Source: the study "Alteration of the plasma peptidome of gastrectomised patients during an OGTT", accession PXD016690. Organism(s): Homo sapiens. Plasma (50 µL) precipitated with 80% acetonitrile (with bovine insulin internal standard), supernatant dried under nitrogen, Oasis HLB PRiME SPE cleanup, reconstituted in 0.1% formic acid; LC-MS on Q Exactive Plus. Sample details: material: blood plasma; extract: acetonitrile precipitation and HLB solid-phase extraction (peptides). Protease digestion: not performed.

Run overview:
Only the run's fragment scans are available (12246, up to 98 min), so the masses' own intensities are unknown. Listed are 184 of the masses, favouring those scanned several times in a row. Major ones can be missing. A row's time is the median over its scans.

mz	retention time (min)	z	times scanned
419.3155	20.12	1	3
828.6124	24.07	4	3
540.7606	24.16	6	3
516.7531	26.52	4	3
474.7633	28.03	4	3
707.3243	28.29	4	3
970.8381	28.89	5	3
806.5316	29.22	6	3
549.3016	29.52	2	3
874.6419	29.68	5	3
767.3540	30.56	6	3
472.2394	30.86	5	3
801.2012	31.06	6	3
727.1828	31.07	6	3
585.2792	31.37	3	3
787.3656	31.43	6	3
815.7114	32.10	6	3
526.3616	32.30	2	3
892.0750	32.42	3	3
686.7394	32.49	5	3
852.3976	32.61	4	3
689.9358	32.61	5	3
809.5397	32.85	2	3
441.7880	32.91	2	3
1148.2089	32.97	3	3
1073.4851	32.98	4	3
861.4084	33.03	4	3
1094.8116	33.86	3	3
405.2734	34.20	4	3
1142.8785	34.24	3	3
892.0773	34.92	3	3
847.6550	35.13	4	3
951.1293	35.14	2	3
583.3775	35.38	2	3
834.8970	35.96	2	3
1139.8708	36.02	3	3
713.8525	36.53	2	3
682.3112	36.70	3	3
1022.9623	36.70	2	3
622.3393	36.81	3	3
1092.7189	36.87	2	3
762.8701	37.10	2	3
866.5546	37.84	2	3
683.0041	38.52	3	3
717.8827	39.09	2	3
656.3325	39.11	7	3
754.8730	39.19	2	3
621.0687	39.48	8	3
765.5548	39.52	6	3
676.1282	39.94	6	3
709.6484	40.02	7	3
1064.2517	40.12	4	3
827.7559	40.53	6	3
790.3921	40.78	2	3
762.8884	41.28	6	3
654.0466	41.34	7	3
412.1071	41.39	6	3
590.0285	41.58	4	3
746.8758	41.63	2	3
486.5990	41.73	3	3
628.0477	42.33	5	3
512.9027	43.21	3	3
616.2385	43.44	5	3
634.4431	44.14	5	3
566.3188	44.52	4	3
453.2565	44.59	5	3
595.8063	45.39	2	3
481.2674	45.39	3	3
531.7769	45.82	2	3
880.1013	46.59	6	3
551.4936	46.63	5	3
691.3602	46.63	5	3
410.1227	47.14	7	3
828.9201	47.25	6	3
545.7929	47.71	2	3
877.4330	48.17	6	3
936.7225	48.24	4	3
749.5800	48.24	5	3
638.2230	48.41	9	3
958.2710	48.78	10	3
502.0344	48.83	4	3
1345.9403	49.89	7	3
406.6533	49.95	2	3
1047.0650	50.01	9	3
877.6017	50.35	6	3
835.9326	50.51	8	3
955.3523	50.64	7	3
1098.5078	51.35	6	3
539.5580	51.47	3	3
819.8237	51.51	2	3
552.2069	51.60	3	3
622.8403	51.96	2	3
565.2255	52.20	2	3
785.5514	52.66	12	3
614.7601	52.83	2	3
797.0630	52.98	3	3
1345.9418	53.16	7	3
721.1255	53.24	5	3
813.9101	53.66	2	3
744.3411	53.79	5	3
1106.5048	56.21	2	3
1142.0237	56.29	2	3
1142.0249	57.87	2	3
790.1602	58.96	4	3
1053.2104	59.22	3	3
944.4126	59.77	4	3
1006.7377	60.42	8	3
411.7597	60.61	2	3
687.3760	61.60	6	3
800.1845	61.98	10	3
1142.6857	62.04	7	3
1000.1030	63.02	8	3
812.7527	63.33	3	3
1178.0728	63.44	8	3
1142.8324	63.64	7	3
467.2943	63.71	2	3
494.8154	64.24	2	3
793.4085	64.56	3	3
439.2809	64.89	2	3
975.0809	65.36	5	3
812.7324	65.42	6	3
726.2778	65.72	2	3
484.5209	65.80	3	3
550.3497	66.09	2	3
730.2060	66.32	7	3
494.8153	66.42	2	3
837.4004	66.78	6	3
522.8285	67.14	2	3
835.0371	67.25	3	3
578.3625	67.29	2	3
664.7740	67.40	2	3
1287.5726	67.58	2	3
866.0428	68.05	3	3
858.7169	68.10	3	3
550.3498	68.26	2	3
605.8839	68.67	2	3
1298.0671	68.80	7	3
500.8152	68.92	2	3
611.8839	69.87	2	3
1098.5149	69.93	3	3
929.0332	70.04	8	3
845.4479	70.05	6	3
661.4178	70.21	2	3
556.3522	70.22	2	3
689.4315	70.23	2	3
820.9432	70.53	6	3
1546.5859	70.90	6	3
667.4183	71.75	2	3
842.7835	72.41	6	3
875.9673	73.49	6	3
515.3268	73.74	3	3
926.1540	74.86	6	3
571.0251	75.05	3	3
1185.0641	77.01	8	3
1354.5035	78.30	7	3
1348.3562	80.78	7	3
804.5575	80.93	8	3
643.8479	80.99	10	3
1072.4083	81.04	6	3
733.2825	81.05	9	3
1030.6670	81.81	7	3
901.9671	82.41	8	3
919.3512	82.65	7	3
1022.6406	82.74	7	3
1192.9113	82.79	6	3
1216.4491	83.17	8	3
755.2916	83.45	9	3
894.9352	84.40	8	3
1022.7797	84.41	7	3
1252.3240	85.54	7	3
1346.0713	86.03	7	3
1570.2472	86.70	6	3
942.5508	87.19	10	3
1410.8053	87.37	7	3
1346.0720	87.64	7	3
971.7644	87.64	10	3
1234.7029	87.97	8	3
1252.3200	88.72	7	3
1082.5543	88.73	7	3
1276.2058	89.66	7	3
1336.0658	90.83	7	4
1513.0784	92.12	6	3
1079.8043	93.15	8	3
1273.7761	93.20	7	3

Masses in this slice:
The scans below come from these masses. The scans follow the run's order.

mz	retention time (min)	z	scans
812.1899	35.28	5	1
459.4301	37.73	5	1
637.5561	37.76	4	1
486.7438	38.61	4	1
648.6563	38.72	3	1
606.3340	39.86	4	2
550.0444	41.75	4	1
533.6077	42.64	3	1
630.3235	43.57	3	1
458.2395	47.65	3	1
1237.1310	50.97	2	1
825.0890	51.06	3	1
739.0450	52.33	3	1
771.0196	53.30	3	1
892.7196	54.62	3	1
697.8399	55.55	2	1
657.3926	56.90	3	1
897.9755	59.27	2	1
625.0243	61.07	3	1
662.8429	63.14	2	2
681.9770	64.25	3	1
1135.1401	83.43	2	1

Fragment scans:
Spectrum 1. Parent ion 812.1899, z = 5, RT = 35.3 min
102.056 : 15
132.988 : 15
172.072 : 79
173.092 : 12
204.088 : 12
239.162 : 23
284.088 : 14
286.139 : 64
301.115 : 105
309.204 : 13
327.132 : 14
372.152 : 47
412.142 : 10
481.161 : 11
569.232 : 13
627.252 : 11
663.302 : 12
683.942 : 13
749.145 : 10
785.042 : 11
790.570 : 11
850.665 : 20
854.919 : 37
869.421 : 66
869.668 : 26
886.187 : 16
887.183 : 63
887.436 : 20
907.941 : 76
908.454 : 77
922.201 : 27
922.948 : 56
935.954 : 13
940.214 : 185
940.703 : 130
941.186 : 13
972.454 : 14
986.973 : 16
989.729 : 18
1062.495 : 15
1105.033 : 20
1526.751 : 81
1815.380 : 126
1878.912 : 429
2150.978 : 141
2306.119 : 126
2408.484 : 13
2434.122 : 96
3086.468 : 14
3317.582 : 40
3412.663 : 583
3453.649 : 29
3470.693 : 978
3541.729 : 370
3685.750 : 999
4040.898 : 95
What each peak is: -
First choice: none found

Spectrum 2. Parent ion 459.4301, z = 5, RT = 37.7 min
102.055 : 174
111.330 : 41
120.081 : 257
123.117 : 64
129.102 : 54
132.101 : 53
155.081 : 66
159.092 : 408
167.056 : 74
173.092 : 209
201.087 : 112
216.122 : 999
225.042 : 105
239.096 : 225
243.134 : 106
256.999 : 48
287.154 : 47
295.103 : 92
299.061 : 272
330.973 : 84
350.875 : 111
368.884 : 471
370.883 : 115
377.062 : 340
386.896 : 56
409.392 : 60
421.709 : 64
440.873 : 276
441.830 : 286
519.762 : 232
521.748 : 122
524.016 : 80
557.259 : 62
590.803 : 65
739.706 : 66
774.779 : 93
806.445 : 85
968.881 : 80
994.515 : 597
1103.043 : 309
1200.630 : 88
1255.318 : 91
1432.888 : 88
What each peak is: immonium E 102.055; immonium F 120.081; y1 132.101; immonium W 159.092; a2 173.092; b2 201.087; b6+++ 243.134; b7++ 421.709; b9++ 521.748; b10++ 557.259; y9++ 590.803; y8 994.515; y18-NH3++ 1103.043
First choice: AEQNRKDAEAWFNEKSKEL (prob. 0.90)

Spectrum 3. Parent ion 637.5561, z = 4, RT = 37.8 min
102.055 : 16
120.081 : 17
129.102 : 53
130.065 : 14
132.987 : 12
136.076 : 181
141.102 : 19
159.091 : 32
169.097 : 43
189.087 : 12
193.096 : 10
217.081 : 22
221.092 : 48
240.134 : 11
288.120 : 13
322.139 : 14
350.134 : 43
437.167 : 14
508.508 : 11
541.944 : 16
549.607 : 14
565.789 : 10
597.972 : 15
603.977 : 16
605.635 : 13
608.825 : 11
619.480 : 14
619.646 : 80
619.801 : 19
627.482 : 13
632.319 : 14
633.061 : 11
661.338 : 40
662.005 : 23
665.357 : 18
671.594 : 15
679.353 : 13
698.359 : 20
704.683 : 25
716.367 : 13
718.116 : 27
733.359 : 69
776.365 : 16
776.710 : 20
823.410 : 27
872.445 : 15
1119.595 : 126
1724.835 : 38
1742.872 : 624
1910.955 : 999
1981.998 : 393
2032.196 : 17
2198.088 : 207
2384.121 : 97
What each peak is: y1-H2O 102.055; immonium Y 136.076; internal AP-CO 141.102; immonium W 159.091; internal AP 169.097; a2 193.096; y2-H2O 217.081; b2 221.092; internal APA 240.134; internal SEA 288.120; a3 322.139; b3 350.134; b4 437.167; precursor-H2O++++ 633.061; y18+++ 661.338; y20+++ 733.359; y21+++ 776.365; y14++ 823.410; y15-H2O 1724.835; y15 1742.872; y17 1910.955; y18 1981.998; y20 2198.088; y22 2384.121
First choice: YGESEAPAPPGPGTRWPYRSRDT (prob. 0.90)

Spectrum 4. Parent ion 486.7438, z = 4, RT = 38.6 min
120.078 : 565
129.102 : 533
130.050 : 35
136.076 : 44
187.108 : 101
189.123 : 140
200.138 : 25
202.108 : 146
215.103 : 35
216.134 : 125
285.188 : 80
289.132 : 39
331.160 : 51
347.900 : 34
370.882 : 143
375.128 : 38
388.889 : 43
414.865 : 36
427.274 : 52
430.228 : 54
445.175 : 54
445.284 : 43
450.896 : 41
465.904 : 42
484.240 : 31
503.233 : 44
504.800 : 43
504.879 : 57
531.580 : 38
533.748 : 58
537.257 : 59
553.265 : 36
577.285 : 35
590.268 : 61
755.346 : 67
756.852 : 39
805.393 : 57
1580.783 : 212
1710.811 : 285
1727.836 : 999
What each peak is: immonium F 120.078; immonium Y 136.076; y2 189.123; b2 216.134; b3 331.160; b4 430.228; b9++ 533.748; b13++ 755.346; y15-H2O 1710.811
First choice: SKDVC(+57.02)KNYAEAKDVFLG (prob. 0.90)

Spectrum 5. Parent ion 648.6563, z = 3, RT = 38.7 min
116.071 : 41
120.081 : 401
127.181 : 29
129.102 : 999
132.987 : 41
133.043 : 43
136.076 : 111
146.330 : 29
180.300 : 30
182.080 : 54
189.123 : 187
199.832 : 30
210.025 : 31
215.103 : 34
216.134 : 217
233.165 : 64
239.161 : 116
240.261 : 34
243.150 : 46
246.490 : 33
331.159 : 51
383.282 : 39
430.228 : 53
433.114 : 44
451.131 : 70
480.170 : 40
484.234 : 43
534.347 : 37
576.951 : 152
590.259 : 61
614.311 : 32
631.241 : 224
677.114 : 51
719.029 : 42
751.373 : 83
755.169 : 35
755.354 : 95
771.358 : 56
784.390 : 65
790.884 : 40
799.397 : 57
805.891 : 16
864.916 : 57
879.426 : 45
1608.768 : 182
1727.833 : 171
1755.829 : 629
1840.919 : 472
The same neutral mass as scan 4, in a different charge state and at about the same time. Recurring here: that scan's b2, b3, b4, b13++ and y2.
What each peak is: immonium F 120.081; immonium C(cam) 133.043; immonium Y 136.076; y2 189.123; b2 216.134; b3 331.159; b4 430.228; b5 590.259; b13++ 755.354; y15++ 864.916; b14 1608.768; a15 1727.833; b15 1755.829
First choice: SKDVC(+57.02)KNYAEAKDVFLG (prob. 0.90)

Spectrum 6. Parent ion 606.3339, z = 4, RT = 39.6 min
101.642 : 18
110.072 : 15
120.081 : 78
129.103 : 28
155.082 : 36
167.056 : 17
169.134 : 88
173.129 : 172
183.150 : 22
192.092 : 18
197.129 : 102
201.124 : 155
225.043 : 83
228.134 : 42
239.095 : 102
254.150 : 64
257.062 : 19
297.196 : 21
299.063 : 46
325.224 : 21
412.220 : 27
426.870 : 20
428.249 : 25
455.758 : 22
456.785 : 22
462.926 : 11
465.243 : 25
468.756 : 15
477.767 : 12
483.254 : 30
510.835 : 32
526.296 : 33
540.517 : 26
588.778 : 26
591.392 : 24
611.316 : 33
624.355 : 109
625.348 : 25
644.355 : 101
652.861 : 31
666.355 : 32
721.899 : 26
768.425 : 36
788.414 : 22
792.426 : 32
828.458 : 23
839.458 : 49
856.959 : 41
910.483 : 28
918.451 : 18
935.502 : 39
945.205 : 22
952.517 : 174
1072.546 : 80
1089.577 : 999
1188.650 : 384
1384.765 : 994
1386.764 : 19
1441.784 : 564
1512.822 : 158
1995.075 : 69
What each peak is: immonium H 110.072; internal GP 155.082; internal PV-CO 169.134; a2 173.129; internal PV 197.129; b2 201.124; internal VQ 228.134; internal GPV 254.150; internal VQPS 412.220; b4 428.249; internal PSVGAA 483.254; y11++ 644.355; b8 768.425; y15++ 792.426; b9 839.458; b10 910.483; y9-NH3 1072.546; y9 1089.577; y10 1188.650; y12 1384.765; y13 1441.784; y14 1512.822; y20 1995.075
First choice: TVVQPSVGAAAGPVVPPC(+57.02)PGRIRH (prob. 0.90)

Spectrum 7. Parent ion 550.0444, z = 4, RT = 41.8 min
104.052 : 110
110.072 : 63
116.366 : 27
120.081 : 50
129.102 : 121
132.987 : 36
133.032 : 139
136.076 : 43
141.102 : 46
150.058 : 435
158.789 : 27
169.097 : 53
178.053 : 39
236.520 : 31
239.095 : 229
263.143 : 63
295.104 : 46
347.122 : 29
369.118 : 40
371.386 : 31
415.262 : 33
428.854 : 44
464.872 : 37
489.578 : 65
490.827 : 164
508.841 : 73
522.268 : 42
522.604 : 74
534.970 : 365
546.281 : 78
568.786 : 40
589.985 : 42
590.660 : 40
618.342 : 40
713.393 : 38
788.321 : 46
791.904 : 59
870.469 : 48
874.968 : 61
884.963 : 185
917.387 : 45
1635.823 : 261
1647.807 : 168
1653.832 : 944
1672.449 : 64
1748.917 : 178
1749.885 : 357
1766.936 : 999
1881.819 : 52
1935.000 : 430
What each peak is: immonium M 104.052; immonium H 110.072; immonium Y 136.076; internal PA-CO 141.102; y1 150.058; internal PA 169.097; y2 263.143; b14++ 791.904; b16-H2O++ 874.968; b15-H2O 1635.823; b15 1653.832; b16-H2O 1748.917; b16-NH3 1749.885; b16 1766.936; b18 1935.000
First choice: QQYNRVGKVEHGSVALPAIM (prob. 0.90)

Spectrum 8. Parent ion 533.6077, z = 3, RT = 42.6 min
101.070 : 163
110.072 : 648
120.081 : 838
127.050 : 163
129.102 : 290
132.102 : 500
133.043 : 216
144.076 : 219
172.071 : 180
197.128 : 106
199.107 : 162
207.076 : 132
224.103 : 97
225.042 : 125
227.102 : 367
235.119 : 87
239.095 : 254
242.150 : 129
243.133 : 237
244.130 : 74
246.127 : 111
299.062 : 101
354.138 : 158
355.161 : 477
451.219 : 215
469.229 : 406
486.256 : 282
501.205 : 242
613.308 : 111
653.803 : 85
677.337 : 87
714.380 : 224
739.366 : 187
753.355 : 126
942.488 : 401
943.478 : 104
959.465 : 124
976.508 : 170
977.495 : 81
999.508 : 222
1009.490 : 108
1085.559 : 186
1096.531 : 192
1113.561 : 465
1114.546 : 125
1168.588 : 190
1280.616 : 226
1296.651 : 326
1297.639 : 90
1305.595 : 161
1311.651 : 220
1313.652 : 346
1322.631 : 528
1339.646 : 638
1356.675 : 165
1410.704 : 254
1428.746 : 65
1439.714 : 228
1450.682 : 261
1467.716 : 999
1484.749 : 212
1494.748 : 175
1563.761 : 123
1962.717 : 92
What each peak is: immonium Q 101.070; immonium H 110.072; immonium F 120.081; y1 132.102; a2 144.076; b2 172.071; internal PE-CO 199.107; internal PE 227.102; internal HP 235.119; y2-H2O 242.150; y2-NH3 243.133; internal PEQ 355.161; y4-NH3 469.229; y4 486.256; y11++ 714.380; y6-NH3 753.355; b8-NH3 959.465; b8 976.508; a9 1085.559; b9-NH3 1096.531; b9 1113.561; y10-NH3 1313.652; b11-NH3 1322.631; b11 1339.646; y11-NH3 1410.704; a12 1439.714; b12-NH3 1450.682; b12 1467.716; y12 1484.749
First choice: NGPYRQLFHPEQL (prob. 0.99)

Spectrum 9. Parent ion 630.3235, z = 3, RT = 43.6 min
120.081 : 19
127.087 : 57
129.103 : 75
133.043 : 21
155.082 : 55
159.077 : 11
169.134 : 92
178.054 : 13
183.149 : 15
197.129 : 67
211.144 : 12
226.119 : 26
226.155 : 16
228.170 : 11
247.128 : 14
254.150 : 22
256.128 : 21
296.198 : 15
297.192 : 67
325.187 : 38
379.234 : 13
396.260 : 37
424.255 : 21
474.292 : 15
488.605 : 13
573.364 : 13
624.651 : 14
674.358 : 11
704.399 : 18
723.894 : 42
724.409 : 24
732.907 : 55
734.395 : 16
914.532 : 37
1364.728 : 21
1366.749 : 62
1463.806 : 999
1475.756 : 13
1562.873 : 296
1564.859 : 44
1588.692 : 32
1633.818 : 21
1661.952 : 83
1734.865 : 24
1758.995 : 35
What each peak is: a2 127.087; immonium C(cam) 133.043; b2 155.082; y2 247.128; b3 256.128; y4 474.292; y5 573.364; precursor-NH3+++ 624.651; y6 704.399; y8 914.532; y13 1475.756; y15 1633.818; y16 1734.865
First choice: GPTGTGESKC(+57.02)PLMVKVLD (prob. 0.90)

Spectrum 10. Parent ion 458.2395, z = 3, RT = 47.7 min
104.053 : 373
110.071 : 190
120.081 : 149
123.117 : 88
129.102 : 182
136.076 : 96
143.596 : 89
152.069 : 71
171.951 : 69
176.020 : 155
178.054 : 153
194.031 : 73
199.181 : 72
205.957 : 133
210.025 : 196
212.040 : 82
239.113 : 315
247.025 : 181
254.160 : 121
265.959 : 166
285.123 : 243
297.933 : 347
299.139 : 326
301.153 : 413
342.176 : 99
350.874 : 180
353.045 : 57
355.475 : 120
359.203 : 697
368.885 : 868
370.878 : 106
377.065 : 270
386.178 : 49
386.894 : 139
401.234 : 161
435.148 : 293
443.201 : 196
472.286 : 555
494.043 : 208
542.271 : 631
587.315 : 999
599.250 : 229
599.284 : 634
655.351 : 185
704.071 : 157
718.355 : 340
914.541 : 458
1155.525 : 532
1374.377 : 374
What each peak is: immonium M 104.053; immonium H 110.071; immonium F 120.081; b2 239.113; y3-NH3 342.176; y3 359.203; b3 386.178; b4 443.201; y4 472.286; b5 542.271; y5 587.315; b6 655.351; y6 718.355
First choice: THFGVLMDLPRS (prob. 0.99)

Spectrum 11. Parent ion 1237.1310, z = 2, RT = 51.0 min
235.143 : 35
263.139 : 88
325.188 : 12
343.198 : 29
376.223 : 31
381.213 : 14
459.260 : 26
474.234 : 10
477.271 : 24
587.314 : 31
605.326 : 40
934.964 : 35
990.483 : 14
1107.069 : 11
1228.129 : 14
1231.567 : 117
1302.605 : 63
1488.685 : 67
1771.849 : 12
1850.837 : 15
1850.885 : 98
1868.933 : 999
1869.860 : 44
What each peak is: a2 235.143; b2 263.139; internal VAPG 325.188; internal LTQ 343.198; b3 376.223; internal PPSV 381.213; b4-H2O 459.260; b4 477.271; b5-H2O 587.314; b5 605.326; y19++ 934.964; y20-NH3++ 990.483; precursor-H2O++ 1228.129; y12 1231.567; y13 1302.605; y18 1771.849; y19-H2O 1850.885; y19 1868.933
First choice: YVLTQPPSVSVAPGQTARITC(+57.02)GGN (prob. 0.90)

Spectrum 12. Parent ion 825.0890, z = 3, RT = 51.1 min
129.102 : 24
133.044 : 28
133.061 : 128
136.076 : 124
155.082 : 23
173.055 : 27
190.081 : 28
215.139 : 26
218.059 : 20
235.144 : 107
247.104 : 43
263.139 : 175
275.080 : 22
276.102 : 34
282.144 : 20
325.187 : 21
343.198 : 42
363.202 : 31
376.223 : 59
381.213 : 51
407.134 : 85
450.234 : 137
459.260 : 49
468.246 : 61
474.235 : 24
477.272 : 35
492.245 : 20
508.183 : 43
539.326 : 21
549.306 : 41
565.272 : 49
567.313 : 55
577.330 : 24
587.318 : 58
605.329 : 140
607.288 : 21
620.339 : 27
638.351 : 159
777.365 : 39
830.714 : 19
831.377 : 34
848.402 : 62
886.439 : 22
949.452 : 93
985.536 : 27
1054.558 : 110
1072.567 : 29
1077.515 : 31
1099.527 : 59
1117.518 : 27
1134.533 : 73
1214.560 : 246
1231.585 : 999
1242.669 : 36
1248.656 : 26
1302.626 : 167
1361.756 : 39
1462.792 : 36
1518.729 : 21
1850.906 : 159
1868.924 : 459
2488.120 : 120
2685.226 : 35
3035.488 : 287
The same neutral mass as scan 11, in a different charge state and at about the same time. The peaks in common include scan 11's b2, b3, b4, b5, y12, y13 and y19.
What each peak is: immonium C(cam) 133.044; y1 133.061; immonium Y 136.076; internal PG 155.082; y2-NH3 173.055; y2 190.081; internal LT 215.139; internal C(+57.02)G 218.059; a2 235.144; y3 247.104; b2 263.139; internal C(+57.02)GG 275.080; internal PPS 282.144; internal VAPG 325.187; internal LTQ 343.198; b3 376.223; internal PPSV 381.213; y4 407.134; b4-H2O 459.260; internal PPSVS 468.246; b4 477.272; y5 508.183; internal PPSVSV 567.313; a5 577.330; b5-H2O 587.318; b5 605.329; y12-H2O++ 607.288; y7 777.365; y8-NH3 831.377; y8 848.402; y18++ 886.439; y9 949.452; b9 985.536; b10-H2O 1054.558; b10 1072.567; y10 1077.515; y11 1134.533; y12-NH3 1214.560; y12 1231.585; b12 1242.669; y13 1302.626; y19-H2O 1850.906; y19 1868.924
First choice: YVLTQPPSVSVAPGQTARITC(+57.02)GGN (prob. 0.99)

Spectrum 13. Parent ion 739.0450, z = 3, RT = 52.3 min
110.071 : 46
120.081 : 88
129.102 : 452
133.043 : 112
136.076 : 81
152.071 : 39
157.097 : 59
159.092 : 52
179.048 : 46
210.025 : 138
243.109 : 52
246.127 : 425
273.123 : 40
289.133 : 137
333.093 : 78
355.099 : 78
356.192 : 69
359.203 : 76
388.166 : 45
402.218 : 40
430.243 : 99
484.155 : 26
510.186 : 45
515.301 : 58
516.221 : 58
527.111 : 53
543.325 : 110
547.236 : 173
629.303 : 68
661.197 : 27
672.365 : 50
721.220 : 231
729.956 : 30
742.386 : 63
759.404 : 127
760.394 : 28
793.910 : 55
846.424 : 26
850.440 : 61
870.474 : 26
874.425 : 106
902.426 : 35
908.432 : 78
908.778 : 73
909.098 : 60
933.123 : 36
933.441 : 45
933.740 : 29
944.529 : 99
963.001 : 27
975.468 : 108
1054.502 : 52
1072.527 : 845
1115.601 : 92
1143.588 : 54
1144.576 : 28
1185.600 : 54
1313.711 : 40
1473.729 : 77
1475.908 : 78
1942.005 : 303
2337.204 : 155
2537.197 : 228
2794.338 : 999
What each peak is: a1 133.043; internal NQ 243.109; a2 246.127; internal C(+57.02)K 289.133; internal INQ 356.192; y3 359.203; b3 388.166; internal LC(+57.02)K 402.218; y4 430.243; internal LLC(+57.02)K 515.301; b4 516.221; y5 543.325; b5 629.303; y6 672.365; b6 742.386; y7 759.404; y14++ 793.910; y15++ 850.440; y8 874.425; b7 902.426; y17-NH3++ 963.001; y9 975.468; y10-H2O 1054.502; y10 1072.527; a9 1115.601; b9 1143.588; y11 1185.600; y12 1313.711; y13 1473.729; y17 1942.005
First choice: C(+57.02)INQLLC(+57.02)KLPTDSELAPRS (prob. 0.99)

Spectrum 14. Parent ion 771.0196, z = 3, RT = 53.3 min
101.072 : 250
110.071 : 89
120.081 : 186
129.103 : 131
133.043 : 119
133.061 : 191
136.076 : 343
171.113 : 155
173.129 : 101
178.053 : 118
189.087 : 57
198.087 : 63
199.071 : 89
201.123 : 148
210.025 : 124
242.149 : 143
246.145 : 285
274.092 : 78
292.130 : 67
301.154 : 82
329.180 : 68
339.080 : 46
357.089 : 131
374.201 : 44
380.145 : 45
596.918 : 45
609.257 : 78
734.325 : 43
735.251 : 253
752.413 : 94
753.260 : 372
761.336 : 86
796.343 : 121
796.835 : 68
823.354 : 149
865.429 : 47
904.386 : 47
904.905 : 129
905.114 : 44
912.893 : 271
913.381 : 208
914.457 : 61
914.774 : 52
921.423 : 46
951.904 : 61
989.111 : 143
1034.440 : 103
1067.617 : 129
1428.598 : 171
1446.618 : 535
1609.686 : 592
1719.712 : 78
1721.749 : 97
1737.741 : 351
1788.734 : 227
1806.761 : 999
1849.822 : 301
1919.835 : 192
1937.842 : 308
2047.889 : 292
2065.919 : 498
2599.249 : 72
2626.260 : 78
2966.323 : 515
What each peak is: immonium Q 101.072; immonium H 110.071; immonium F 120.081; y2 133.061; immonium Y 136.076; internal IG 171.113; internal SL-CO 173.129; a2 189.087; b2-H2O 199.071; internal SL 201.123; internal LQ 242.149; y3 246.145; internal YQ 292.130; internal QSL 329.180; y4 374.201; internal TYD 380.145; b13-H2O++ 796.343; b13-NH3++ 796.835; b7 823.354; y8 865.429; b15-NH3++ 904.386; b15++ 912.893; b12-H2O 1428.598; b12 1446.618; b13 1609.686; b14-H2O 1719.712; b14 1737.741; b15-H2O 1806.761; b16-H2O 1919.835; b16 1937.842; b17-H2O 2047.889; b17 2065.919
First choice: ESPKEHDPFTYDYQSLQIGG (prob. 0.90)

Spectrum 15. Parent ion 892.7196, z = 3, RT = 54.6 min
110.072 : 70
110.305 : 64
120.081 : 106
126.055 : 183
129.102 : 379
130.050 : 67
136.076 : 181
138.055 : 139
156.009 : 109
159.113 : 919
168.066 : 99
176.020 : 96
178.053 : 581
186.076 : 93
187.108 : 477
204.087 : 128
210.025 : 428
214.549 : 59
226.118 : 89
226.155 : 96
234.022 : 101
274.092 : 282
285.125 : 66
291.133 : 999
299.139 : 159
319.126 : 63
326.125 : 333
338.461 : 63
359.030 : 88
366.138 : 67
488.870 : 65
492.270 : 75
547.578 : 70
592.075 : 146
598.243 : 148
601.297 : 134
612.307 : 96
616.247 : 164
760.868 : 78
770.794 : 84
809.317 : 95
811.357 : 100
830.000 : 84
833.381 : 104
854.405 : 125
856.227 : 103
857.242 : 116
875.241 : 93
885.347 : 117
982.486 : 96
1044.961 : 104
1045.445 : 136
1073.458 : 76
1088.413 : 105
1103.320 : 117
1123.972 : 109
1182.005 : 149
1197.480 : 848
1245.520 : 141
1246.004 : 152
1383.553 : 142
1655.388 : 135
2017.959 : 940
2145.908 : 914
What each peak is: immonium H 110.072; immonium F 120.081; immonium Y 136.076; a2 159.113; b2 187.108; y6 809.317; y16++ 1044.961; y17++ 1073.458; y18++ 1123.972; y9 1197.480; y20++ 1245.520; y10 1383.553; y17 2145.908
First choice: SVENTGPLEDHNWPQYFRDPC(+57.02)D (prob. 0.90)

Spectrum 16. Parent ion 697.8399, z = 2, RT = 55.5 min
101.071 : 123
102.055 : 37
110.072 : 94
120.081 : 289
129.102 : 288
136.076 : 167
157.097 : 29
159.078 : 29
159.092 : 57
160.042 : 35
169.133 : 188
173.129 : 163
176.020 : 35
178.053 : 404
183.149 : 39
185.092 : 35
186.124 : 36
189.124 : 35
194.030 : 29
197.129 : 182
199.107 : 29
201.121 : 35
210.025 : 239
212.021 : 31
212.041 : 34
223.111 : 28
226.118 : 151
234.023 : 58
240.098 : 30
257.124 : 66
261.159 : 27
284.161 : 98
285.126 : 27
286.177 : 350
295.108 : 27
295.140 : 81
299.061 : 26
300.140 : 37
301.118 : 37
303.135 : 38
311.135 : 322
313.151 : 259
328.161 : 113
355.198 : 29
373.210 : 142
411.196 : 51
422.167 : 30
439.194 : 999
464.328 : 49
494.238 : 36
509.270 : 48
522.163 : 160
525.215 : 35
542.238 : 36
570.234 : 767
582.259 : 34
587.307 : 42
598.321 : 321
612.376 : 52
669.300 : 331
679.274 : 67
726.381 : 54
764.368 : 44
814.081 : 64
What each peak is: immonium Q 101.071; internal SP-CO 157.097; internal PV-CO 169.133; internal SP 185.092; y2 189.124; internal PV 197.129; internal QP 226.118; internal QQ 257.124; internal SPV 284.161; y3 286.177; internal PQS-H2O 295.140; b3 311.135; internal PQS 313.151; internal AQQ 328.161; y4-H2O 355.198; y4 373.210; b4-NH3 422.167; b4 439.194; internal PQSPV 509.270; a5 542.238; b5 570.234; y6 598.321; b6 669.300; y7 726.381
First choice: (-17.03)-QAQQMVQPQSPVA (prob. 0.99)

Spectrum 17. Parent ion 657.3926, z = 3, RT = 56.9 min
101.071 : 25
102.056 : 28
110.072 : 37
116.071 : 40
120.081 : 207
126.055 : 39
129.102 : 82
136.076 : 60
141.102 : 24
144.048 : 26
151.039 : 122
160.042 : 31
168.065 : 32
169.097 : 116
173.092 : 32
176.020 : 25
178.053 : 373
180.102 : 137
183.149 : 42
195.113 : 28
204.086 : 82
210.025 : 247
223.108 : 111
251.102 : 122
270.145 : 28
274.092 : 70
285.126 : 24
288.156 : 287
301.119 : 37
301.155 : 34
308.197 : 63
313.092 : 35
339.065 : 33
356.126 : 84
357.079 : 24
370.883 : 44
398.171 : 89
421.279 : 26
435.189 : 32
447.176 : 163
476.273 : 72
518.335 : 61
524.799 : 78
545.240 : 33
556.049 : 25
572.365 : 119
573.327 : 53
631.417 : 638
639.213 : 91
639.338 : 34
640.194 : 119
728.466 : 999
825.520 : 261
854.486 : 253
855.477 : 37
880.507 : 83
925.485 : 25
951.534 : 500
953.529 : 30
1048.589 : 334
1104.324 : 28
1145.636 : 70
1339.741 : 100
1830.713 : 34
What each peak is: internal PA-CO 141.102; internal PA 169.097; a2 183.149; internal PP 195.113; b3 308.197; internal PPLL 421.279; y10++ 476.273; b5 518.335; y11++ 524.799; y12++ 573.327; b6 631.417; b7 728.466; b8 825.520; y9 854.486; y18++ 880.507; y10 951.534; y11 1048.589; y12 1145.636; y14 1339.741
First choice: LPPPLLPPPPPPANARLAAA (prob. 0.90)

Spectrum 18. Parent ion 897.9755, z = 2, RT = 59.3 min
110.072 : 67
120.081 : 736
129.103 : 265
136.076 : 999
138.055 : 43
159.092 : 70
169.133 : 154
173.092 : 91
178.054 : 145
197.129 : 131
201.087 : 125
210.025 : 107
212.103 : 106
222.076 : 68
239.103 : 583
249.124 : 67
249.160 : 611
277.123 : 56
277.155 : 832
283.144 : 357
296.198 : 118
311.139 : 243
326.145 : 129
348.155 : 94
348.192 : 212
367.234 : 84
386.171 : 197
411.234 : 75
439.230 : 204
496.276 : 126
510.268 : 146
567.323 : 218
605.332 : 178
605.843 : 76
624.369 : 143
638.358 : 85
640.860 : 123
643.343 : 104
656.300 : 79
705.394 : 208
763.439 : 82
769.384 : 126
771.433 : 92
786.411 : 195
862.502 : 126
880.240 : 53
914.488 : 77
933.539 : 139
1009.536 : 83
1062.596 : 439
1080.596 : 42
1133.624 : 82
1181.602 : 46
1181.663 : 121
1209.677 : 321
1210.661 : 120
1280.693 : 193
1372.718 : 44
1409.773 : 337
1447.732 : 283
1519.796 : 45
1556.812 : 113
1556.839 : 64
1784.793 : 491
What each peak is: immonium F 120.081; immonium Y 136.076; internal PV-CO 169.133; internal AE-CO 173.092; internal PV 197.129; internal AE 201.087; internal PN 212.103; y2 239.103; a2 249.160; b2 277.155; internal FY-CO 283.144; internal PVV 296.198; internal FY 311.139; internal PNN 326.145; internal AEF 348.155; b3 348.192; internal PVVA 367.234; y3 386.171; internal PNNL 439.230; internal PVVAE 496.276; internal PNNLK 567.323; b12++ 640.860; internal PVVAEF 643.343; b6-NH3 656.300; b13++ 705.394; b7-NH3 769.384; b7 786.411; y9 1009.536; b11 1209.677; b13 1409.773; y13 1447.732; b14 1556.839
First choice: YLAPNNLKPVVAEFYG (prob. 0.90)

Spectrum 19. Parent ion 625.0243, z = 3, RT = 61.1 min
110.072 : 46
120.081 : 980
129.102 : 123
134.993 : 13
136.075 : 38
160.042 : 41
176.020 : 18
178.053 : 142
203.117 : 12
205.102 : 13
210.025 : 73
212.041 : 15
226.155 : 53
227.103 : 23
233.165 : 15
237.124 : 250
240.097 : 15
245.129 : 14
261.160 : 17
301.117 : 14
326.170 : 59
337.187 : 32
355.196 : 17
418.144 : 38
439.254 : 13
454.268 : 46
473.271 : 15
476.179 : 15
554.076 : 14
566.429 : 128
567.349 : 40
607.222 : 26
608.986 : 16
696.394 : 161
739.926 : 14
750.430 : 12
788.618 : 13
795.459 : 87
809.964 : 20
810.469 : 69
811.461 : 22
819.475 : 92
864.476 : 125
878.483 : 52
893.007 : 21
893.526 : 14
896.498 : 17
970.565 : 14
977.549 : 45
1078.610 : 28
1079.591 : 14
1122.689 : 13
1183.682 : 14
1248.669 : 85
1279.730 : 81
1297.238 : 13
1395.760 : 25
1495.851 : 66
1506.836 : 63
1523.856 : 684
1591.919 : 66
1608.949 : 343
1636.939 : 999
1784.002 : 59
What each peak is: immonium F 120.081; b2 226.155; internal PE 227.103; internal FL-CO 233.165; y2 237.124; internal PF 245.129; internal FL 261.160; internal PEV 326.170; b3-H2O 337.187; b3 355.196; internal PEVL 439.254; b4 454.268; b5 567.349; b6 696.394; y6 750.430; b7 795.459; b14-H2O++ 809.964; b14-NH3++ 810.469; y7 864.476; b8-H2O 878.483; b8 896.498; y8 977.549; y9 1078.610; b11 1279.730; b13-NH3 1506.836; b13 1523.856; a14 1608.949; b14 1636.939; b15 1784.002
First choice: KPEVLEVTLNRPFLFA (prob. 0.99)

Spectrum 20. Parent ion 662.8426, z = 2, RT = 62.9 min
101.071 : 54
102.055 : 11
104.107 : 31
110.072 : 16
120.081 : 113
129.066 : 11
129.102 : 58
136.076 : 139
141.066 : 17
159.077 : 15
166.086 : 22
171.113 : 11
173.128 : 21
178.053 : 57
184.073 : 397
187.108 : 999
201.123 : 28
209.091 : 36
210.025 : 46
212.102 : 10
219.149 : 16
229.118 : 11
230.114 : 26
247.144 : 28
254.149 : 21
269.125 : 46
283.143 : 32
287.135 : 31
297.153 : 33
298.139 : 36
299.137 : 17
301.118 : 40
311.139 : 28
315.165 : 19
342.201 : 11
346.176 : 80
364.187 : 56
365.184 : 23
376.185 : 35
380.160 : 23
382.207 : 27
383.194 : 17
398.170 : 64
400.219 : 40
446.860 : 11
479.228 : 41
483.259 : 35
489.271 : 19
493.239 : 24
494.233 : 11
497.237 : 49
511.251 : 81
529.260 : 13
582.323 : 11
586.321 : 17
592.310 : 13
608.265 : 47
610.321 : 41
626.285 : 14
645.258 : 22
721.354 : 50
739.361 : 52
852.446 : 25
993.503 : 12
What each peak is: immonium Q 101.071; immonium E 102.055; immonium F 120.081; immonium Y 136.076; internal GT-H2O 141.066; internal GT 159.077; internal LG 171.113; a2 173.128; y2 187.108; b2 201.123; internal TQ-H2O 212.102; internal FV-CO 219.149; internal VE 229.118; internal TQ 230.114; internal FV 247.144; internal GTQ-H2O 269.125; internal YF-CO 283.143; internal GTQ 287.135; y3-H2O 297.153; y3-NH3 298.139; internal YF 311.139; y3 315.165; internal VEL 342.201; b3-H2O 346.176; b3 364.187; internal FVE 376.185; internal SYF-H2O 380.160; internal SYF 398.170; internal LGTQ 400.219; a4 483.259; internal FVEL 489.271; b4-H2O 493.239; internal SYFV 497.237; b4 511.251; a5 582.323; y6 586.321; b5-H2O 592.310; b5 610.321; b6-H2O 721.354; b6 739.361; b7 852.446
First choice: LSYFVELGTQPA (prob. 0.99)

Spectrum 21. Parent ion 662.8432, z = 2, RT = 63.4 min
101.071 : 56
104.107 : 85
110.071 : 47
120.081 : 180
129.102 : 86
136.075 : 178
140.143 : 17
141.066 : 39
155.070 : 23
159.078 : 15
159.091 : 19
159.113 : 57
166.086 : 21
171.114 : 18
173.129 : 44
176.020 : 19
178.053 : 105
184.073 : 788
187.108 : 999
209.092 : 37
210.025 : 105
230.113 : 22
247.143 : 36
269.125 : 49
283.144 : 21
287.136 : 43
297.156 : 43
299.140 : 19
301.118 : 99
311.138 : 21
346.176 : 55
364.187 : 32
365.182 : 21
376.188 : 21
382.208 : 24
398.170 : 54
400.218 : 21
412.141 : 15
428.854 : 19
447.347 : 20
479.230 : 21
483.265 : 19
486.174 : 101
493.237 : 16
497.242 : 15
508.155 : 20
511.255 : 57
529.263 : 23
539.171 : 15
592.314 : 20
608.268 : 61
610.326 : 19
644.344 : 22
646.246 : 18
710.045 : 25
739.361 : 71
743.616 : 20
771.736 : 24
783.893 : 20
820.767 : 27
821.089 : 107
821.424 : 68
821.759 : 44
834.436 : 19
The same precursor as scan 20. The peaks in common include scan 20's b3, b4, b5, b6 and y2.
What each peak is: immonium Q 101.071; immonium F 120.081; immonium Y 136.075; a2 173.129; y2 187.108; internal GTQ-H2O 269.125; internal GTQ 287.136; y3-H2O 297.156; b3-H2O 346.176; b3 364.187; internal FVE 376.188; internal SYF 398.170; internal LGTQ 400.218; b4-H2O 493.237; internal SYFV 497.242; b4 511.255; b5-H2O 592.314; b5 610.326; b6 739.361; b7-H2O 834.436
First choice: LSYFVELGTQPA (prob. 0.90)

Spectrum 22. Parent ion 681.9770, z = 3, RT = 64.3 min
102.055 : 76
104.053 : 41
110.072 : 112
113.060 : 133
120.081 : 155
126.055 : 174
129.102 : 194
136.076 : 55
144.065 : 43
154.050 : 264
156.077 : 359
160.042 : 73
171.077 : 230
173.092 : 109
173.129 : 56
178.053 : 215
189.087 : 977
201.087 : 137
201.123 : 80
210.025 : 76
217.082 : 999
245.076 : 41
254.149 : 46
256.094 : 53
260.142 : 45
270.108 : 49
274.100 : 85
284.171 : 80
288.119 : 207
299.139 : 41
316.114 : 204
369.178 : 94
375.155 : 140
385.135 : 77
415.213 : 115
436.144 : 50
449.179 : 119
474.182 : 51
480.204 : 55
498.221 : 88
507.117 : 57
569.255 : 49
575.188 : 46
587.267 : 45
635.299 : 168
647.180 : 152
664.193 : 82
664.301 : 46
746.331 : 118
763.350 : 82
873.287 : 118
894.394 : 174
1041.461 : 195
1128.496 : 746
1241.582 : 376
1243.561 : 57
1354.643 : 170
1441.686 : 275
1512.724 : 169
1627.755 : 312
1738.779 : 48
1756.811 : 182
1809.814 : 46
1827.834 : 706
What each peak is: immonium E 102.055; immonium M 104.053; immonium H 110.072; immonium F 120.081; immonium Y 136.076; y1 156.077; internal EA-CO 173.092; internal SL-CO 173.129; a2 189.087; internal EA 201.087; internal SL 201.123; b2 217.082; internal ED 245.076; internal DAS-H2O 256.094; internal MK 260.142; b3-H2O 270.108; internal DAS 274.100; y2 284.171; b3 288.119; internal AED 316.114; y3 415.213; y5 635.299; y6-NH3 746.331; y6 763.350; y7 894.394; y8 1041.461; y9 1128.496; y10 1241.582; y11 1354.643; y12 1441.686; y13 1512.724; y14 1627.755; y15-H2O 1738.779; y15 1756.811; y16-H2O 1809.814; y16 1827.834
First choice: SEAEDASLLSFMQGYMKH (prob. 0.99)

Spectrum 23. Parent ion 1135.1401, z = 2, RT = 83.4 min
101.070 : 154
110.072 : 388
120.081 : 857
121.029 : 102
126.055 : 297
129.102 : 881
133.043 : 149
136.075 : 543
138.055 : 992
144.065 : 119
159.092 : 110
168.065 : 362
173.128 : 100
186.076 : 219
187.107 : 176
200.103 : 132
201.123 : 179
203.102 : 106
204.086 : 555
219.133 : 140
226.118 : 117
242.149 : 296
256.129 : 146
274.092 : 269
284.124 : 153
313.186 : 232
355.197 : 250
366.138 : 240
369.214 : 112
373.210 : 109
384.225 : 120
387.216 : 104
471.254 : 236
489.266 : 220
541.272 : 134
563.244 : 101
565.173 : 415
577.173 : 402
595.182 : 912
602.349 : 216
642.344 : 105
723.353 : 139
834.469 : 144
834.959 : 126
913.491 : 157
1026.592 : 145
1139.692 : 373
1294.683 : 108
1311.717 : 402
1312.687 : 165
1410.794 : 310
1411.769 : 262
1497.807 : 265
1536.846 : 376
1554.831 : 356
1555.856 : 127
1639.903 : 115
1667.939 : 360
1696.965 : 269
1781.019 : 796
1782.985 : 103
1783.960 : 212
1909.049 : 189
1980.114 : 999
What each peak is: immonium Q 101.070; b2 187.107; y2-H2O 201.123; y2 219.133; b3-H2O 256.129; internal LQA 313.186; b4-H2O 355.197; b4 373.210; internal LQAA 384.225; y5-H2O 471.254; y5 489.266; y6 602.349; b17++ 834.469; b10 1026.592; b11 1139.692; b13-NH3 1294.683; b13 1311.717; b14 1410.794; b15 1497.807; b16-H2O 1536.846; b16 1554.831; b17 1667.939; y17 1696.965; b18 1781.019; y18 1783.960; b19 1909.049; b20 1980.114
First choice: SVSVLSPSRLLGDVSGILQAASL (prob. 0.99)

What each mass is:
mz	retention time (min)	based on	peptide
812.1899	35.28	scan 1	not assigned
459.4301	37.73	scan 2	AEQNRKDAEAWFNEKSKEL
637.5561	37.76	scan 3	YGESEAPAPPGPGTRWPYRSRDT
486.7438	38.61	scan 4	SKDVC(+57.02)KNYAEAKDVFLG
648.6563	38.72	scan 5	SKDVC(+57.02)KNYAEAKDVFLG
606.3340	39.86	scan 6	TVVQPSVGAAAGPVVPPC(+57.02)PGRIRH
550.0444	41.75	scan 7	QQYNRVGKVEHGSVALPAIM
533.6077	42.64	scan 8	NGPYRQLFHPEQL
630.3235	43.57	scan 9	GPTGTGESKC(+57.02)PLMVKVLD
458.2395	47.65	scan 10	THFGVLMDLPRS
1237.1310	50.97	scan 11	YVLTQPPSVSVAPGQTARITC(+57.02)GGN
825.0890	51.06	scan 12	YVLTQPPSVSVAPGQTARITC(+57.02)GGN
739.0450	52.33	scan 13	C(+57.02)INQLLC(+57.02)KLPTDSELAPRS
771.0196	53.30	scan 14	ESPKEHDPFTYDYQSLQIGG
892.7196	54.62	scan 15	SVENTGPLEDHNWPQYFRDPC(+57.02)D
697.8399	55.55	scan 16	(-17.03)-QAQQMVQPQSPVA
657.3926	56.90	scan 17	LPPPLLPPPPPPANARLAAA
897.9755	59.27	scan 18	YLAPNNLKPVVAEFYG
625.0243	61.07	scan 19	KPEVLEVTLNRPFLFA
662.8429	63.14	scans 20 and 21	LSYFVELGTQPA
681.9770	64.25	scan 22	SEAEDASLLSFMQGYMKH
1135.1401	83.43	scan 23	SVSVLSPSRLLGDVSGILQAASL